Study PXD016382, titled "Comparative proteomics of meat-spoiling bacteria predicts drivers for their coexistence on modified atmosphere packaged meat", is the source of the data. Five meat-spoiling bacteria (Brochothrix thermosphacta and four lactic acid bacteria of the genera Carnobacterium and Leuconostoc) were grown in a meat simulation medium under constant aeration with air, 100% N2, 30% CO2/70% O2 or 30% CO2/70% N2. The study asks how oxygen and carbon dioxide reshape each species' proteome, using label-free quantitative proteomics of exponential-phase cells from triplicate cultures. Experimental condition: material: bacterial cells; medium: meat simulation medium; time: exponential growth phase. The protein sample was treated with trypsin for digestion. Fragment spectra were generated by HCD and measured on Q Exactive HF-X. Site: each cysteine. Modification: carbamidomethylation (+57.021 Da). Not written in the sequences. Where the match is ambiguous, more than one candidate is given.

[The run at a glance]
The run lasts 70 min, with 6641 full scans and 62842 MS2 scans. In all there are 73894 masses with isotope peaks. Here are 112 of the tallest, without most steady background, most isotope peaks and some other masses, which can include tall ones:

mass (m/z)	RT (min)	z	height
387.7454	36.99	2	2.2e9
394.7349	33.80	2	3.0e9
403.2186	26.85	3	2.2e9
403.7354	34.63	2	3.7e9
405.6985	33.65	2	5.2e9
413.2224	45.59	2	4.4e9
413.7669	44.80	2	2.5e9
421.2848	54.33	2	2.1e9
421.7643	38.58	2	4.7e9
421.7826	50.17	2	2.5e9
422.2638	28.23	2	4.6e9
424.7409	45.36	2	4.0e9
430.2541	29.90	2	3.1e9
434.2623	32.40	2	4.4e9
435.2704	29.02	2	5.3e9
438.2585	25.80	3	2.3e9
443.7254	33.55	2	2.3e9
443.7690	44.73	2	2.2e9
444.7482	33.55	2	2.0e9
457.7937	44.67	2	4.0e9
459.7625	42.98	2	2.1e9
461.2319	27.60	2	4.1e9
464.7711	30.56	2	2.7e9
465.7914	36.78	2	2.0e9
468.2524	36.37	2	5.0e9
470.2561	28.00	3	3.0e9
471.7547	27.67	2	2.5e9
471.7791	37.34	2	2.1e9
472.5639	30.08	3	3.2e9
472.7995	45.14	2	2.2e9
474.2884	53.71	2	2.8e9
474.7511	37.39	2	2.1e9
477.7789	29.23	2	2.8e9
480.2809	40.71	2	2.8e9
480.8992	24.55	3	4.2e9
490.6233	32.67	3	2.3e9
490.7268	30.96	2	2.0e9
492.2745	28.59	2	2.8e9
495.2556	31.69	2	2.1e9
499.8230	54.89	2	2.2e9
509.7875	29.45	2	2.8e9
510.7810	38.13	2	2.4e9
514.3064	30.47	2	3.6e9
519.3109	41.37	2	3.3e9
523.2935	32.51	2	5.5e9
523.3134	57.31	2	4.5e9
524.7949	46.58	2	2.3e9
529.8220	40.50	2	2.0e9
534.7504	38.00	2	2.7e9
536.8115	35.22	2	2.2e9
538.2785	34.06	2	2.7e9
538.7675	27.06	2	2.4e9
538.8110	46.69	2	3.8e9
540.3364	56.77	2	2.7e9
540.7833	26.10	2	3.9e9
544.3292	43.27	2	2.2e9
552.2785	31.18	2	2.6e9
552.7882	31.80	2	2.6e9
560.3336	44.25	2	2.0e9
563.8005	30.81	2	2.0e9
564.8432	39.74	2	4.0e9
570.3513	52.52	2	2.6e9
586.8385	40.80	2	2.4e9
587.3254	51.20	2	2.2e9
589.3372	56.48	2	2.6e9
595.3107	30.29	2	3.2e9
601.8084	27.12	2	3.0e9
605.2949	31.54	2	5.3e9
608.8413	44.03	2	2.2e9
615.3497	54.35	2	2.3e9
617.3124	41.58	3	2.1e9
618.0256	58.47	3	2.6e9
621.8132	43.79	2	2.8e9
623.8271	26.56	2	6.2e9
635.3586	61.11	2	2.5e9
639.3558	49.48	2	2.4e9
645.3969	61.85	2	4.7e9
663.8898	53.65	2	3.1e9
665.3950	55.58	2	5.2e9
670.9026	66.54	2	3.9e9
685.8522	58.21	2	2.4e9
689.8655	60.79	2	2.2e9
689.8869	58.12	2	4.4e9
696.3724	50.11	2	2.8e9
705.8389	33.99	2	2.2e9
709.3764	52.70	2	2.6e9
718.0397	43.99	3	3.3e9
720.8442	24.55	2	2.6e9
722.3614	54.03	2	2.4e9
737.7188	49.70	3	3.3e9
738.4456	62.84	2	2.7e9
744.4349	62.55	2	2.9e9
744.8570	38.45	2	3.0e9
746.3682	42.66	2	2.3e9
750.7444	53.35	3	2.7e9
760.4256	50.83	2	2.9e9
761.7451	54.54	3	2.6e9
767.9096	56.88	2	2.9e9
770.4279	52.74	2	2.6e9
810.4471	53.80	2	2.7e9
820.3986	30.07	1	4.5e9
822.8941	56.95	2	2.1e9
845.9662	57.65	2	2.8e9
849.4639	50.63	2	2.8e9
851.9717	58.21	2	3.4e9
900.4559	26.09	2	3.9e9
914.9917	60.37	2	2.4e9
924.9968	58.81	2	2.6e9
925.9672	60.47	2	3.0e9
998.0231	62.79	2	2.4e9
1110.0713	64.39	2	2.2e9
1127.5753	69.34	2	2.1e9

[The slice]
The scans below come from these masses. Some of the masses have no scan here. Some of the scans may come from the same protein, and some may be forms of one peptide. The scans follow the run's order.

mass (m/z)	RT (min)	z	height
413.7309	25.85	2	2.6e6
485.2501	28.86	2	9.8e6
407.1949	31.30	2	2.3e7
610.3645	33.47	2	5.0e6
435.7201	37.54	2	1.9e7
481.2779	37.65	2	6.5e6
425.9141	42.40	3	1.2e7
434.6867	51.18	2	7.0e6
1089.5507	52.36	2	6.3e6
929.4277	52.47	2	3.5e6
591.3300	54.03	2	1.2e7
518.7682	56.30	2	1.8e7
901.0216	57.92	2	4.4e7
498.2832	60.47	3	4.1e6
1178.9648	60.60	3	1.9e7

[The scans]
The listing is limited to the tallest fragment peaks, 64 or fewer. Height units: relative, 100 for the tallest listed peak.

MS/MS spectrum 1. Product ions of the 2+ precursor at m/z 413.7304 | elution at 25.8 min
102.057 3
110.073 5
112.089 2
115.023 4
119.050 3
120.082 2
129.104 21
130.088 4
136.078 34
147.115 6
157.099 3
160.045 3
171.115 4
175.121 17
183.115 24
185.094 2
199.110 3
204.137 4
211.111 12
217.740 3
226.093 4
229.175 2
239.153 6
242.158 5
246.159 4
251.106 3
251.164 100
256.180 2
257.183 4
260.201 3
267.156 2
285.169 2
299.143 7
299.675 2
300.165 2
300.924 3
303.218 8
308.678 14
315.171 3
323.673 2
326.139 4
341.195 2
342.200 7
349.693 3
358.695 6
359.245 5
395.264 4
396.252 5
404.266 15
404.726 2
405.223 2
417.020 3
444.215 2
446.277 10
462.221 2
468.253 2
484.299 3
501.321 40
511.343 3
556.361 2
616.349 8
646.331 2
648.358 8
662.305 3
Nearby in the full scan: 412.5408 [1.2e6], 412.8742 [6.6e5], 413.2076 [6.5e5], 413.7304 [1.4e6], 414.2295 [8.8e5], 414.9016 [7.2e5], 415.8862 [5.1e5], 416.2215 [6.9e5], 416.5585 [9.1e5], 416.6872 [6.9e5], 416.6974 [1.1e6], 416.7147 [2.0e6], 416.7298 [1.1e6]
Labelled peaks: 175.12 y1 +R, 303.22 y2 +K, 404.27 y3 +T, 501.32 y4 +P, 251.16 y4(2+), 616.35 y5 +D, 308.68 y5(2+), 211.11 b2 +(-17.03)-QV, 326.14 b3 +D, 484.30 y4-NH3, 242.16 y4-H2O(2+), 299.68 y5-H2O(2+), 300.17 y5-NH3(2+), 183.12 a2, 404.73 p-H2O(2+), 171.12 internal-PT-CO, 199.11 internal-PT, 112.09 imm. R-NH3
Best hit: (-17.03)-QVDPTKR 0.99
From: Diadenylate cyclase (cdaA, A0AAW9K5A5)

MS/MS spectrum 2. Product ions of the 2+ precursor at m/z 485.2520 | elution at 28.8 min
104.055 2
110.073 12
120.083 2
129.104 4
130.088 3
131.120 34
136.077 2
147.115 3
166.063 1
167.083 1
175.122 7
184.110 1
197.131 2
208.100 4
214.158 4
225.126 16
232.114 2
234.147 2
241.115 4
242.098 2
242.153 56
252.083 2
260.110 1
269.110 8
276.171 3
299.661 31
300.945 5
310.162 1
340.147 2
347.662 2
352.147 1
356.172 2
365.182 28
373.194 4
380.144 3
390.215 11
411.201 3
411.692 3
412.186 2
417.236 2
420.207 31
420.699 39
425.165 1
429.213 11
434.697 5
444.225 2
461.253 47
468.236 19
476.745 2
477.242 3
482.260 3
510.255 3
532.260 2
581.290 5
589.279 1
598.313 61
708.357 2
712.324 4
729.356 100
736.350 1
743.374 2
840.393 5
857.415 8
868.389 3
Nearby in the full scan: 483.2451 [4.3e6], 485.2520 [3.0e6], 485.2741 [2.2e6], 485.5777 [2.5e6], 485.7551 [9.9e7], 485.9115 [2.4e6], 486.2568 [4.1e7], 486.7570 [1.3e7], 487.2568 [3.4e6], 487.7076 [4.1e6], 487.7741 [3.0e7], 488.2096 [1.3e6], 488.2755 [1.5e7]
Labelled peaks: 147.12 y1 +K, 234.15 y2 +S, 532.26 b4, 589.28 b5 +G, 736.35 b6 +F, 129.10 y1-H2O, 130.09 y1-NH3, 708.36 a6, 120.08 imm. F, 136.08 imm. Y
Best hit: RYPDGFSK 0.75; alternatively M(+15.99)LRDQYK 0.15
More than one peptide fits the precursor and some of the fragments.
From: Nucleotide pyrophosphohydrolase (CKN69_07675, A0A2R8A087), if the peptide is right

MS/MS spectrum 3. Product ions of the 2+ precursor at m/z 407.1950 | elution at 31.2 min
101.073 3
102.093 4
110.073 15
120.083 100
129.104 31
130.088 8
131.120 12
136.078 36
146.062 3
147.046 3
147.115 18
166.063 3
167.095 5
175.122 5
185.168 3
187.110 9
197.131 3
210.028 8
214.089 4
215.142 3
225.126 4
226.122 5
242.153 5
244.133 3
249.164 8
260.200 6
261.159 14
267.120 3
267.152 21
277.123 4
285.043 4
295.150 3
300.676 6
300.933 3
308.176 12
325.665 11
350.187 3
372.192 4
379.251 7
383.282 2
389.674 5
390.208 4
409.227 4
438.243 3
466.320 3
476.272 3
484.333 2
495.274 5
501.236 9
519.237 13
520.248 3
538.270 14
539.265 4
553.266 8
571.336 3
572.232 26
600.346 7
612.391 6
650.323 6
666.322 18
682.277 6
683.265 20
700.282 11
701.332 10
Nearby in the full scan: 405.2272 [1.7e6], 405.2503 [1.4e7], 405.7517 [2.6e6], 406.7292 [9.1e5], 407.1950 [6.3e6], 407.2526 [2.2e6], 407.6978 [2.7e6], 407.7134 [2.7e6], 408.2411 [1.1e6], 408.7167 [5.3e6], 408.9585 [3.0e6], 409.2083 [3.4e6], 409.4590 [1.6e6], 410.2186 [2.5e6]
Labelled peaks: 147.12 y1 +K, 438.24 y4 +GFS, 553.27 y5 +D, 650.32 y6 +P, 325.67 y6(2+), 129.10 y1-H2O, 130.09 y1-NH3, 120.08 imm. F, 136.08 imm. Y
Best hit: YPDGFSK 0.90
From: Nucleotide pyrophosphohydrolase (CKN69_07675, A0A2R8A087)

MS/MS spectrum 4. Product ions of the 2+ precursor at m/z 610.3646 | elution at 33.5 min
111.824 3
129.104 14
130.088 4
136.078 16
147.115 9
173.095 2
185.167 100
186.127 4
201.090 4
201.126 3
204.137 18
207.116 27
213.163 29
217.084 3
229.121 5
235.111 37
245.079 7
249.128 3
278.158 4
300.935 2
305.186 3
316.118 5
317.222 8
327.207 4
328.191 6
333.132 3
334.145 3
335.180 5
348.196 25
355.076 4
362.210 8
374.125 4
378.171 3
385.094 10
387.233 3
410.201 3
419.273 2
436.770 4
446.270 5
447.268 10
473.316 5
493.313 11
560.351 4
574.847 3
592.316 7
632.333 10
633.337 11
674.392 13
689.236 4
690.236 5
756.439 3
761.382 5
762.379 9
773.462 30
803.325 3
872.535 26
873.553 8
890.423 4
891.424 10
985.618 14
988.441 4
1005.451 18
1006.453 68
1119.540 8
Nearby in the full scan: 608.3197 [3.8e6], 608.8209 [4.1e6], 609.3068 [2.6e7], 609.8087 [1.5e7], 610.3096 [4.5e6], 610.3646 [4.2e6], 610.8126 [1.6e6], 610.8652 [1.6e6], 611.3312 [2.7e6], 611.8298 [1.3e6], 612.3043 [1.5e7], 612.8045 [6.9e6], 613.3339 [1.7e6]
Labelled peaks: 147.12 y1 +K, 473.32 y4 +PTK, 560.35 y5 +S, 674.39 y6 +N, 773.46 y7 +V, 387.23 y7(2+), 872.54 y8 +V, 436.77 y8(2+), 985.62 y9 +L, 493.31 y9(2+), 574.85 y10(2+) +Y, 235.11 b2 +AY, 348.20 b3 +L, 447.27 b4 +V, 129.10 y1-H2O, 130.09 y1-NH3, 756.44 y7-NH3, 207.12 a2, 419.27 a4, 327.21 internal-PTK, 136.08 imm. Y
Best hit: AYLVVNSPTKK 0.99
From: DUF4865 family protein (RAK27_02140, A0AAW9K211)
Likely co-fragmented peptide: VIDEEGEEIGK [z=2] - 204.14 y2, 213.16 b2, 317.22 y3, 328.19 b3, 446.27 y4, 632.33 y6, 761.38 y7, 890.42 y8, 1005.45 y9

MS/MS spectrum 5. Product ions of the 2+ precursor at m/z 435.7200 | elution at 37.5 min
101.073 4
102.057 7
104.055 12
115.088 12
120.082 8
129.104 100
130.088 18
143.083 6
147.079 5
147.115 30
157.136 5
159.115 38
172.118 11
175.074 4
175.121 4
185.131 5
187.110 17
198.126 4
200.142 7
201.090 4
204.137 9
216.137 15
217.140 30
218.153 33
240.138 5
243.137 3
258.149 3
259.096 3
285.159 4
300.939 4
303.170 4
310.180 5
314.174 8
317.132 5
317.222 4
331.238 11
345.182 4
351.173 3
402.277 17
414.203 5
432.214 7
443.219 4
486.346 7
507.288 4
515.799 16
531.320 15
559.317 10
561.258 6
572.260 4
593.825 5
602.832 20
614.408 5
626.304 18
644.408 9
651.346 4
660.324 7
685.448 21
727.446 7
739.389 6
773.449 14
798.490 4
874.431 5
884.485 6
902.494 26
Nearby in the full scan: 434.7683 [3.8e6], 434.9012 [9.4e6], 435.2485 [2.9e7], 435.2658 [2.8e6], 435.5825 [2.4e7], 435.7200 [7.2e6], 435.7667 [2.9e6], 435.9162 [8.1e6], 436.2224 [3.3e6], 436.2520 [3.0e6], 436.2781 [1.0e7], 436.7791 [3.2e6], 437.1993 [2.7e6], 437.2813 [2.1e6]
Labelled peaks: 147.12 y1 +K, 310.18 y2 +Y, 626.30 y5 +GMQ, 739.39 y6 +I, 561.26 b5, 129.10 y1-H2O, 130.09 y1-NH3, 217.14 a2, 101.07 imm. Q, 104.06 imm. M
Best hit: MIGMQYK 0.90
From: DUF4865 family protein (RAK27_02140, A0AAW9K211)
Likely co-fragmented peptide: VSSKEEIEALAK [z=3] - 187.11 b2, 218.15 y2, 331.24 y3, 402.28 y4, 531.32 y5, 644.41 y6, 660.32 b6, 773.45 y7, 902.49 y8

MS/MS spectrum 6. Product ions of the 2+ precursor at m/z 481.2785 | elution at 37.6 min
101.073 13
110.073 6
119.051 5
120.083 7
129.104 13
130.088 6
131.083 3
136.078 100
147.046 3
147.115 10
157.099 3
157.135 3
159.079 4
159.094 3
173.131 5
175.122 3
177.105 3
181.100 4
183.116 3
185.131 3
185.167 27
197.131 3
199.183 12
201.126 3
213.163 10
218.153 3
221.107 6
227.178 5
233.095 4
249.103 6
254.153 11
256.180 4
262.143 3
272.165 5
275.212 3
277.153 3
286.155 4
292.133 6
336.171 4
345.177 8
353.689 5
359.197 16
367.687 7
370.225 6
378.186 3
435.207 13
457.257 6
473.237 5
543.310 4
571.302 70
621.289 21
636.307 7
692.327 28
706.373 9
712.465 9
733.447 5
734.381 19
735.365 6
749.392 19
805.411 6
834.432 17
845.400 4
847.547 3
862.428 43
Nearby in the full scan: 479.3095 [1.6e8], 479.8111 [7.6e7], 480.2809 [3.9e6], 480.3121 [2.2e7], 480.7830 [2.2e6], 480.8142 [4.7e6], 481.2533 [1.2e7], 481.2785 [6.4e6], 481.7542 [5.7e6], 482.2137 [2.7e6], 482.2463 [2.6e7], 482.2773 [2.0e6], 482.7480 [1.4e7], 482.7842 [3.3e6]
Labelled peaks: 147.12 y1 +K, 262.14 y2 +D, 359.20 y3 +P, 473.24 y4 +N, 636.31 y5 +Y, 749.39 y6 +I, 213.16 b2 +VI, 129.10 y1-H2O, 130.09 y1-NH3, 185.17 a2, 136.08 imm. Y
Best hit: VIIYNPDK 0.95
From: DUF4865 family protein (RAK27_02140, A0AAW9K211)

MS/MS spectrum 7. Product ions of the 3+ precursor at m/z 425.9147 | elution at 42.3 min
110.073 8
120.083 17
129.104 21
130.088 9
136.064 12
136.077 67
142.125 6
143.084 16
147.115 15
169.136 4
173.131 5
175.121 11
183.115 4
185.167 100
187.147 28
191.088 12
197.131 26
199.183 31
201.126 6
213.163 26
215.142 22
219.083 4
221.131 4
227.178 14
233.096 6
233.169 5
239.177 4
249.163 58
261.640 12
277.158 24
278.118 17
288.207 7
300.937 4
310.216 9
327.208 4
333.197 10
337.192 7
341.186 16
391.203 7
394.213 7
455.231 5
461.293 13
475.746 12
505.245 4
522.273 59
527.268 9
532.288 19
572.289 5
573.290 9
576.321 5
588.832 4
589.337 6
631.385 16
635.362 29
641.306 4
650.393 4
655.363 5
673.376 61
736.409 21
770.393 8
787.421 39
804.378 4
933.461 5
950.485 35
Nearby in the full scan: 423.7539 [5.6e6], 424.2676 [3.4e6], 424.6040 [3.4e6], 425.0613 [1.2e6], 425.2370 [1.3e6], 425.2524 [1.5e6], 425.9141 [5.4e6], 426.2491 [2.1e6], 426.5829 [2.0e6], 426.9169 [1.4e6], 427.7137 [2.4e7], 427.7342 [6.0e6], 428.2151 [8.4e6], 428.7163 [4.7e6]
Relative to scan 6, this peptide measures about 314.18 Da heavier. The peaks in common include scan 6's b2 and y1. Moved by the same mass: that scan's y2 to 576.32 (y4 here), y3 to 673.38 (y5 here), y4 to 787.42 (y6 here), y5 to 950.49 (y7 here).
Labelled peaks: 147.12 y1 +K, 333.20 y2 +W, 461.29 y3 +K, 576.32 y4 +D, 673.38 y5 +P, 337.19 y5(2+), 787.42 y6 +N, 394.21 y6(2+), 950.49 y7 +Y, 475.75 y7(2+), 532.29 y8(2+) +I, 588.83 y9(2+) +I, 213.16 b2 +VI, 129.10 y1-H2O, 130.09 y1-NH3, 655.36 y5-H2O, 770.39 y6-NH3, 933.46 y7-NH3, 185.17 a2, 199.18 internal-II-CO, 227.18 internal-II, 249.16 internal-IY-CO, 277.16 internal-IY, 278.12 internal-YN, 341.19 internal-PDK, 391.20 internal-IYN, 455.23 internal-NPDK, 527.27 internal-PDKW, 136.08 imm. Y, 589.34 y9(2+) 13C
Best hit: VIIYNPDKWK 0.99
From: DUF4865 family protein (RAK27_02140, A0AAW9K211)

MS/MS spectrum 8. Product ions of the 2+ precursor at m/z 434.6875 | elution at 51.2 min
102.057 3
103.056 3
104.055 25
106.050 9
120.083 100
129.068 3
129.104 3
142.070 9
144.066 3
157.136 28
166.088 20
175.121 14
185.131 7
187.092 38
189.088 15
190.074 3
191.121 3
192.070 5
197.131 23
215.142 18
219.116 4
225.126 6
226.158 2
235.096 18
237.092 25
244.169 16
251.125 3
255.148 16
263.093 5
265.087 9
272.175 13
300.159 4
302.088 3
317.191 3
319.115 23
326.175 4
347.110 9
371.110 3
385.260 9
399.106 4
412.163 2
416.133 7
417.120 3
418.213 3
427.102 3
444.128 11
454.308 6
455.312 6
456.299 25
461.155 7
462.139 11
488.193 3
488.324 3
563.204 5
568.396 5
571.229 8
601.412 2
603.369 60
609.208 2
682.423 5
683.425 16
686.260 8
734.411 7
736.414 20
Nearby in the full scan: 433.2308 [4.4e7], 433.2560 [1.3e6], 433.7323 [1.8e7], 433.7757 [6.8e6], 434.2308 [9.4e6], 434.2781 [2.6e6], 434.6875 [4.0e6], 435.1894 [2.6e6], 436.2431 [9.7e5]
Labelled peaks: no assignments
Best hit: no reliable match

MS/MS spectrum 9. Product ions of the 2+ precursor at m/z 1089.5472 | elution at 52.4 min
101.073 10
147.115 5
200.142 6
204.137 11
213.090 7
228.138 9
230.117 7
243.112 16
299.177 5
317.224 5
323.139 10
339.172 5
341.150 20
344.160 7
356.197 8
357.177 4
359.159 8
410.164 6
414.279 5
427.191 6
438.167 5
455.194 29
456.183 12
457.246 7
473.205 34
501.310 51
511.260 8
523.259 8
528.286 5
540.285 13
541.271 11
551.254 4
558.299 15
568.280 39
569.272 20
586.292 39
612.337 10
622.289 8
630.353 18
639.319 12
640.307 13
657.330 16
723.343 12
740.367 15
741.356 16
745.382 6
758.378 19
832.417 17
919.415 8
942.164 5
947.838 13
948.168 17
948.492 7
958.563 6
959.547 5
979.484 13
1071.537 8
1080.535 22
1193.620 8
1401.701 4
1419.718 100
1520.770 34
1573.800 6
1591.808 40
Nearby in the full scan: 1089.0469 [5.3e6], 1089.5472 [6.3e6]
Labelled peaks: 147.12 y1 +K, 204.14 y2 +G, 317.22 y3 +L, 501.31 y5 +PS, 630.35 y6 +E, 745.38 y7 +D, 832.42 y8 +S, 979.48 y9 +F, 1080.54 y10 +T, 1193.62 y11 +L, 1419.72 y13 +PE, 1520.77 y14 +T, 1591.81 y15 +A, 359.16 b3 +ETQ, 473.21 b4 +N, 586.29 b5 +I, 657.33 b6 +A, 758.38 b7 +T, 612.34 y6-H2O, 1401.70 y13-H2O, 1573.80 y15-H2O, 213.09 b2-H2O, 341.15 b3-H2O, 455.19 b4-H2O, 456.18 b4-NH3, 568.28 b5-H2O, 639.32 b6-H2O, 640.31 b6-NH3, 740.37 b7-H2O, 741.36 b7-NH3, 558.30 a5, 200.14 internal-NI-CO, 228.14 internal-NI, 230.12 internal-TQ, 243.11 internal-QN, 299.18 internal-NIA, 344.16 internal-TQN, 356.20 internal-QNI, 457.25 internal-TQNI, 101.07 imm. Q
Best hit: ETQNIATPELTFSDEPSLGK isolated at M+1 0.99
From: DUF4865 family protein (RAK27_02140, A0AAW9K211)

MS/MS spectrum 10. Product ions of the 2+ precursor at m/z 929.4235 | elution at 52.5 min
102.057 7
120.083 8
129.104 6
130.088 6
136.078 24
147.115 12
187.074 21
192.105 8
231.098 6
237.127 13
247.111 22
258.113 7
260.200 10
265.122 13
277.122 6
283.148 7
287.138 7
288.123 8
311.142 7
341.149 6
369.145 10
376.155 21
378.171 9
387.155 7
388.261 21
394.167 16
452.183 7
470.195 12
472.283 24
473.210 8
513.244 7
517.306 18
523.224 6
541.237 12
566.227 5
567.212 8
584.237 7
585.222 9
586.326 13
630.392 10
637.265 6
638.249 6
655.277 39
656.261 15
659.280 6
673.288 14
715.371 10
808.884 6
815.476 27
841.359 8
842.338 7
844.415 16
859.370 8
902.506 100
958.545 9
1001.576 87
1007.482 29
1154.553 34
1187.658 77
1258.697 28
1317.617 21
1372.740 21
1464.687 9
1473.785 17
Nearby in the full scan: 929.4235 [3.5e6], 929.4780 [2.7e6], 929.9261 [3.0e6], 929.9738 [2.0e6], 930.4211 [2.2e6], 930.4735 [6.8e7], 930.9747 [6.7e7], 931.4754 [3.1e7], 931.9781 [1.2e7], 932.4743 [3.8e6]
Labelled peaks: 147.12 y1 +K, 472.28 y4 +PVE, 586.33 y5 +N, 715.37 y6 +E, 844.42 y7 +E, 1007.48 y8 +Y, 1154.55 y9 +F, 1317.62 y10 +Y, 1464.69 y11 +F, 265.12 b2 +YT, 394.17 b3 +E, 541.24 b4 +F, 129.10 y1-H2O, 130.09 y1-NH3, 247.11 b2-H2O, 376.16 b3-H2O, 523.22 b4-H2O, 237.13 a2, 513.24 a4, 341.15 internal-ENP, 378.17 internal-TEF, 470.20 internal-EENP, 102.06 imm. E, 120.08 imm. F, 136.08 imm. Y
Best hit: YTEFYFYEENPVEK 0.99
From: DUF4865 family protein (RAK27_02140, A0AAW9K211)

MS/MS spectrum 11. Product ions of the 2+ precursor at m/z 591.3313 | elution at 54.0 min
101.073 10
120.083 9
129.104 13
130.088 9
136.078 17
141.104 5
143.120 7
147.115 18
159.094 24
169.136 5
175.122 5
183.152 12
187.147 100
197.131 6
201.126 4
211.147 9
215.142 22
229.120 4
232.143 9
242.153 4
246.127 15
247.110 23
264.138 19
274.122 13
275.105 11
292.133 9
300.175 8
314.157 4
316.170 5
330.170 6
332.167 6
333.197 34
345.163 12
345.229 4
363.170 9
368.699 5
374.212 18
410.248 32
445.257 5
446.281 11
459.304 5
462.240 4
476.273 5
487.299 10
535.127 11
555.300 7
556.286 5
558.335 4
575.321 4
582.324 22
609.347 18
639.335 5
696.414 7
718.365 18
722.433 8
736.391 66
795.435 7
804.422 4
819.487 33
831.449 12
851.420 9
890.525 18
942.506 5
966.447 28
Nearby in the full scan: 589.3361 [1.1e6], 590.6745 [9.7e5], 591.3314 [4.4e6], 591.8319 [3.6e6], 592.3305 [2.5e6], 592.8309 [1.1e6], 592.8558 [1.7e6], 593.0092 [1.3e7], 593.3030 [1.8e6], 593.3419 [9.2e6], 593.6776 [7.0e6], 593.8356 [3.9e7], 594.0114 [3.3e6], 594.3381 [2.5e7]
Labelled peaks: 147.12 y1 +K, 333.20 y2 +W, 446.28 y3 +I, 609.35 y4 +Y, 722.43 y5 +L, 819.49 y6 +P, 410.25 y6(2+), 890.53 y7 +A, 292.13 b2 +QY, 363.17 b3 +A, 129.10 y1-H2O, 130.09 y1-NH3, 316.17 y2-NH3, 274.12 b2-H2O, 275.11 b2-NH3, 345.16 b3-H2O, 555.30 b5-H2O, 556.29 b5-NH3, 718.37 b6-H2O, 831.45 b7-H2O, 101.07 a1, 264.14 a2, 582.32 p-H2O(2+), 183.15 internal-PL-CO, 211.15 internal-PL, 300.18 internal-IW, 332.17 internal-YAP, 374.21 internal-PLY, 487.30 internal-PLYI, 136.08 imm. Y, 159.09 imm. W
Best hit: QYAPLYIWK 0.99
From: DUF4865 family protein (RAK27_02140, A0AAW9K211)

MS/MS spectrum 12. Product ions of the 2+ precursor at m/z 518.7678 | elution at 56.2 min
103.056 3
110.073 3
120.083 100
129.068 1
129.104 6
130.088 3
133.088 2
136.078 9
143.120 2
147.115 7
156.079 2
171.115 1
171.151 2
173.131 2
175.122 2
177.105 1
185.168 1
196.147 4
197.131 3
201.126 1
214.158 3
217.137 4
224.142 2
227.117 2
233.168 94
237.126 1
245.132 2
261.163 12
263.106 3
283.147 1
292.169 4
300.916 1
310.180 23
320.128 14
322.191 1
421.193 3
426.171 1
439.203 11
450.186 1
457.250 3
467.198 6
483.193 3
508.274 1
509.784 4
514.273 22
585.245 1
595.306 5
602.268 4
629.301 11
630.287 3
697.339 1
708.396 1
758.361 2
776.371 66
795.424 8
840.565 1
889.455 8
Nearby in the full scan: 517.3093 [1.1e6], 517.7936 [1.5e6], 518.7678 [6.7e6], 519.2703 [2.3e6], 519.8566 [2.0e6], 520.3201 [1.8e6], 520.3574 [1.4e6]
Labelled peaks: 147.12 y1 +K, 310.18 y2 +Y, 457.25 y3 +F, 514.27 y4 +G, 629.30 y5 +D, 776.37 y6 +F, 889.46 y7 +I, 261.16 b2 +FI, 129.10 y1-H2O, 130.09 y1-NH3, 292.17 y2-H2O, 758.36 y6-H2O, 233.17 a2, 263.11 internal-FD, 320.13 internal-FDG, 467.20 internal-FDGF, 483.19 internal-DGFY, 120.08 imm. F, 136.08 imm. Y
Best hit: FIFDGFYK 0.99
From: DUF4865 family protein (RAK27_02140, A0AAW9K211)

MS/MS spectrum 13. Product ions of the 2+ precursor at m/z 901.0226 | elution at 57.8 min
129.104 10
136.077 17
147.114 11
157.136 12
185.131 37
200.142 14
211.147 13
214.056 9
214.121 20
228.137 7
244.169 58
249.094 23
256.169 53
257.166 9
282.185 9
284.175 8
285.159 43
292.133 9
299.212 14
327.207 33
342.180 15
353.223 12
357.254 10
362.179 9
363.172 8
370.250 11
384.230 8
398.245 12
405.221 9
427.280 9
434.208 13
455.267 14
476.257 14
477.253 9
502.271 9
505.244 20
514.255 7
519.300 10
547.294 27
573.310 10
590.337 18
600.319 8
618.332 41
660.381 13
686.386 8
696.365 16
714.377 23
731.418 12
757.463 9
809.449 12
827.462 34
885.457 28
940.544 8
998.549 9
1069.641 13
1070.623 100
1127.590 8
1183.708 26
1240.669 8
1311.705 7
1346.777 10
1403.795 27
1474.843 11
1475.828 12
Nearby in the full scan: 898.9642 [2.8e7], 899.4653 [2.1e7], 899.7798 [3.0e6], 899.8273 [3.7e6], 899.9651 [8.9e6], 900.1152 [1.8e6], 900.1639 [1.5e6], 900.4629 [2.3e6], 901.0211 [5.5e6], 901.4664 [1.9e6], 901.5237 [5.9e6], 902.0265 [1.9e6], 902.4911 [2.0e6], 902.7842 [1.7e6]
Labelled peaks: 147.11 y1 +K, 244.17 y2 +P, 357.25 y3 +I, 1070.62 y10, 1183.71 y11 +L, 1346.78 y12 +Y, 1403.80 y13 +G, 1474.84 y14 +A, 185.13 b2 +IA, 256.17 b3 +A, 327.21 b4 +A, 398.25 b5 +A, 455.27 b6 +G, 618.33 b7 +Y, 731.42 b8 +L, 129.10 y1-H2O, 600.32 b7-H2O, 157.14 a2, 299.21 a4, 370.25 a5, 590.34 a7, 211.15 internal-LP, 214.12 internal-AAA, 285.16 internal-AAAA, 292.13 internal-AGY, 363.17 internal-AAGY, 405.22 internal-AGYL, 514.26 internal-PLSES, 136.08 imm. Y
Best hit: IAAAAGYLPLSESSLIPK 0.99
From: Diadenylate cyclase (cdaA, A0AAW9K5A5)
Likely co-fragmented peptide: TM(+15.99)LEALEIPFEIDHK [z=2] - 249.09 b2, 284.18 y2, 362.18 b3, 885.46 y7, 998.55 y8, 1127.59 y9, 1240.67 y10, 1311.71 y11

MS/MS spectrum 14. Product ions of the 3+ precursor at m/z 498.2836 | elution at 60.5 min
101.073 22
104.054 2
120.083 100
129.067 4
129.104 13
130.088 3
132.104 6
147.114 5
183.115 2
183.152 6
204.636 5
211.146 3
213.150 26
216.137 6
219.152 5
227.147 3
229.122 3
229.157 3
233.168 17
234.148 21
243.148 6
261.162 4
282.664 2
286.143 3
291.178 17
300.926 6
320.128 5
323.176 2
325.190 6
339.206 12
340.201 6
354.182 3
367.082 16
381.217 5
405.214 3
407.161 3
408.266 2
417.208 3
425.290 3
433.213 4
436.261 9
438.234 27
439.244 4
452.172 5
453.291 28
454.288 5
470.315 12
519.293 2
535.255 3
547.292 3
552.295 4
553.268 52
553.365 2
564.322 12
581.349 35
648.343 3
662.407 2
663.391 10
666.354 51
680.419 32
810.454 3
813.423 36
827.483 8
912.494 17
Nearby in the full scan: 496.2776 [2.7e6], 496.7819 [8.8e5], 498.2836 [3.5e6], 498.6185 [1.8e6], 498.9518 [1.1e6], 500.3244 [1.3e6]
Labelled peaks: 147.11 y1 +K, 234.15 y2 +S, 381.22 y3 +F, 553.27 y5 +DG, 666.35 y6 +I, 813.42 y7 +F, 912.49 y8 +V, 243.15 b2 +KN, 340.20 b3 +P, 453.29 b4 +I, 227.15 b4(2+), 581.35 b5 +Q, 291.18 b5(2+), 680.42 b6 +V, 827.48 b7 +F, 129.10 y1-H2O, 130.09 y1-NH3, 216.14 y2-H2O, 535.26 y5-H2O, 648.34 y6-H2O, 323.18 b3-NH3, 436.26 b4-NH3, 564.32 b5-NH3, 282.66 b5-NH3(2+), 662.41 b6-H2O, 663.39 b6-NH3, 810.45 b7-NH3, 425.29 a4, 183.15 internal-PI-CO, 211.15 internal-PI, 229.12 internal-ID, 233.17 internal-FI-CO, 261.16 internal-FI, 286.14 internal-IDG, 320.13 internal-DGF, 325.19 internal-NPI, 339.21 internal-PIQ, 407.16 internal-DGFS, 433.21 internal-FIDG, 101.07 imm. Q, 120.08 imm. F
Best hit: KNPIQVFIDGFSK 0.99
From: Diadenylate cyclase (cdaA, A0AAW9K5A5)

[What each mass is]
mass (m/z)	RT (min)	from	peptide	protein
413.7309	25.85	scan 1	(-17.03)-QVDPTKR	cdaA
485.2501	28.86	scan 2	RYPDGFSK (uncertain)	Nucleotide pyrophosphohydrolase (A0A2R8A087), if the peptide is right
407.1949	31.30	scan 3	YPDGFSK	Nucleotide pyrophosphohydrolase (A0A2R8A087)
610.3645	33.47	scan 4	AYLVVNSPTKK	DUF4865 family protein (A0AAW9K211)
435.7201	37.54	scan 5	MIGMQYK	DUF4865 family protein (A0AAW9K211)
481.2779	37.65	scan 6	VIIYNPDK	DUF4865 family protein (A0AAW9K211)
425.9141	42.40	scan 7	VIIYNPDKWK	DUF4865 family protein (A0AAW9K211)
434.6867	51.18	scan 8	not assigned	-
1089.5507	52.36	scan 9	ETQNIATPELTFSDEPSLGK isolated at M+1	DUF4865 family protein (A0AAW9K211)
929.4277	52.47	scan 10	YTEFYFYEENPVEK	DUF4865 family protein (A0AAW9K211)
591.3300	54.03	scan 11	QYAPLYIWK	DUF4865 family protein (A0AAW9K211)
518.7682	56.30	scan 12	FIFDGFYK	DUF4865 family protein (A0AAW9K211)
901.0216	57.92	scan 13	IAAAAGYLPLSESSLIPK	cdaA
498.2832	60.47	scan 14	KNPIQVFIDGFSK	cdaA
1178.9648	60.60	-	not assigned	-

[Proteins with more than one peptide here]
- Scans 1, 13 and 14: 3 peptides of Diadenylate cyclase (cdaA, A0AAW9K5A5). These scans cover residues 106-112, 182-199 and 263-275 of its 280 residues.
- Scans 4, 5, 6, 7, 9, 10, 11 and 12: 8 peptides of DUF4865 family protein (RAK27_02140, A0AAW9K211). These scans cover residues 1-7, 40-59, 67-74 and 114-157 of its 171 residues.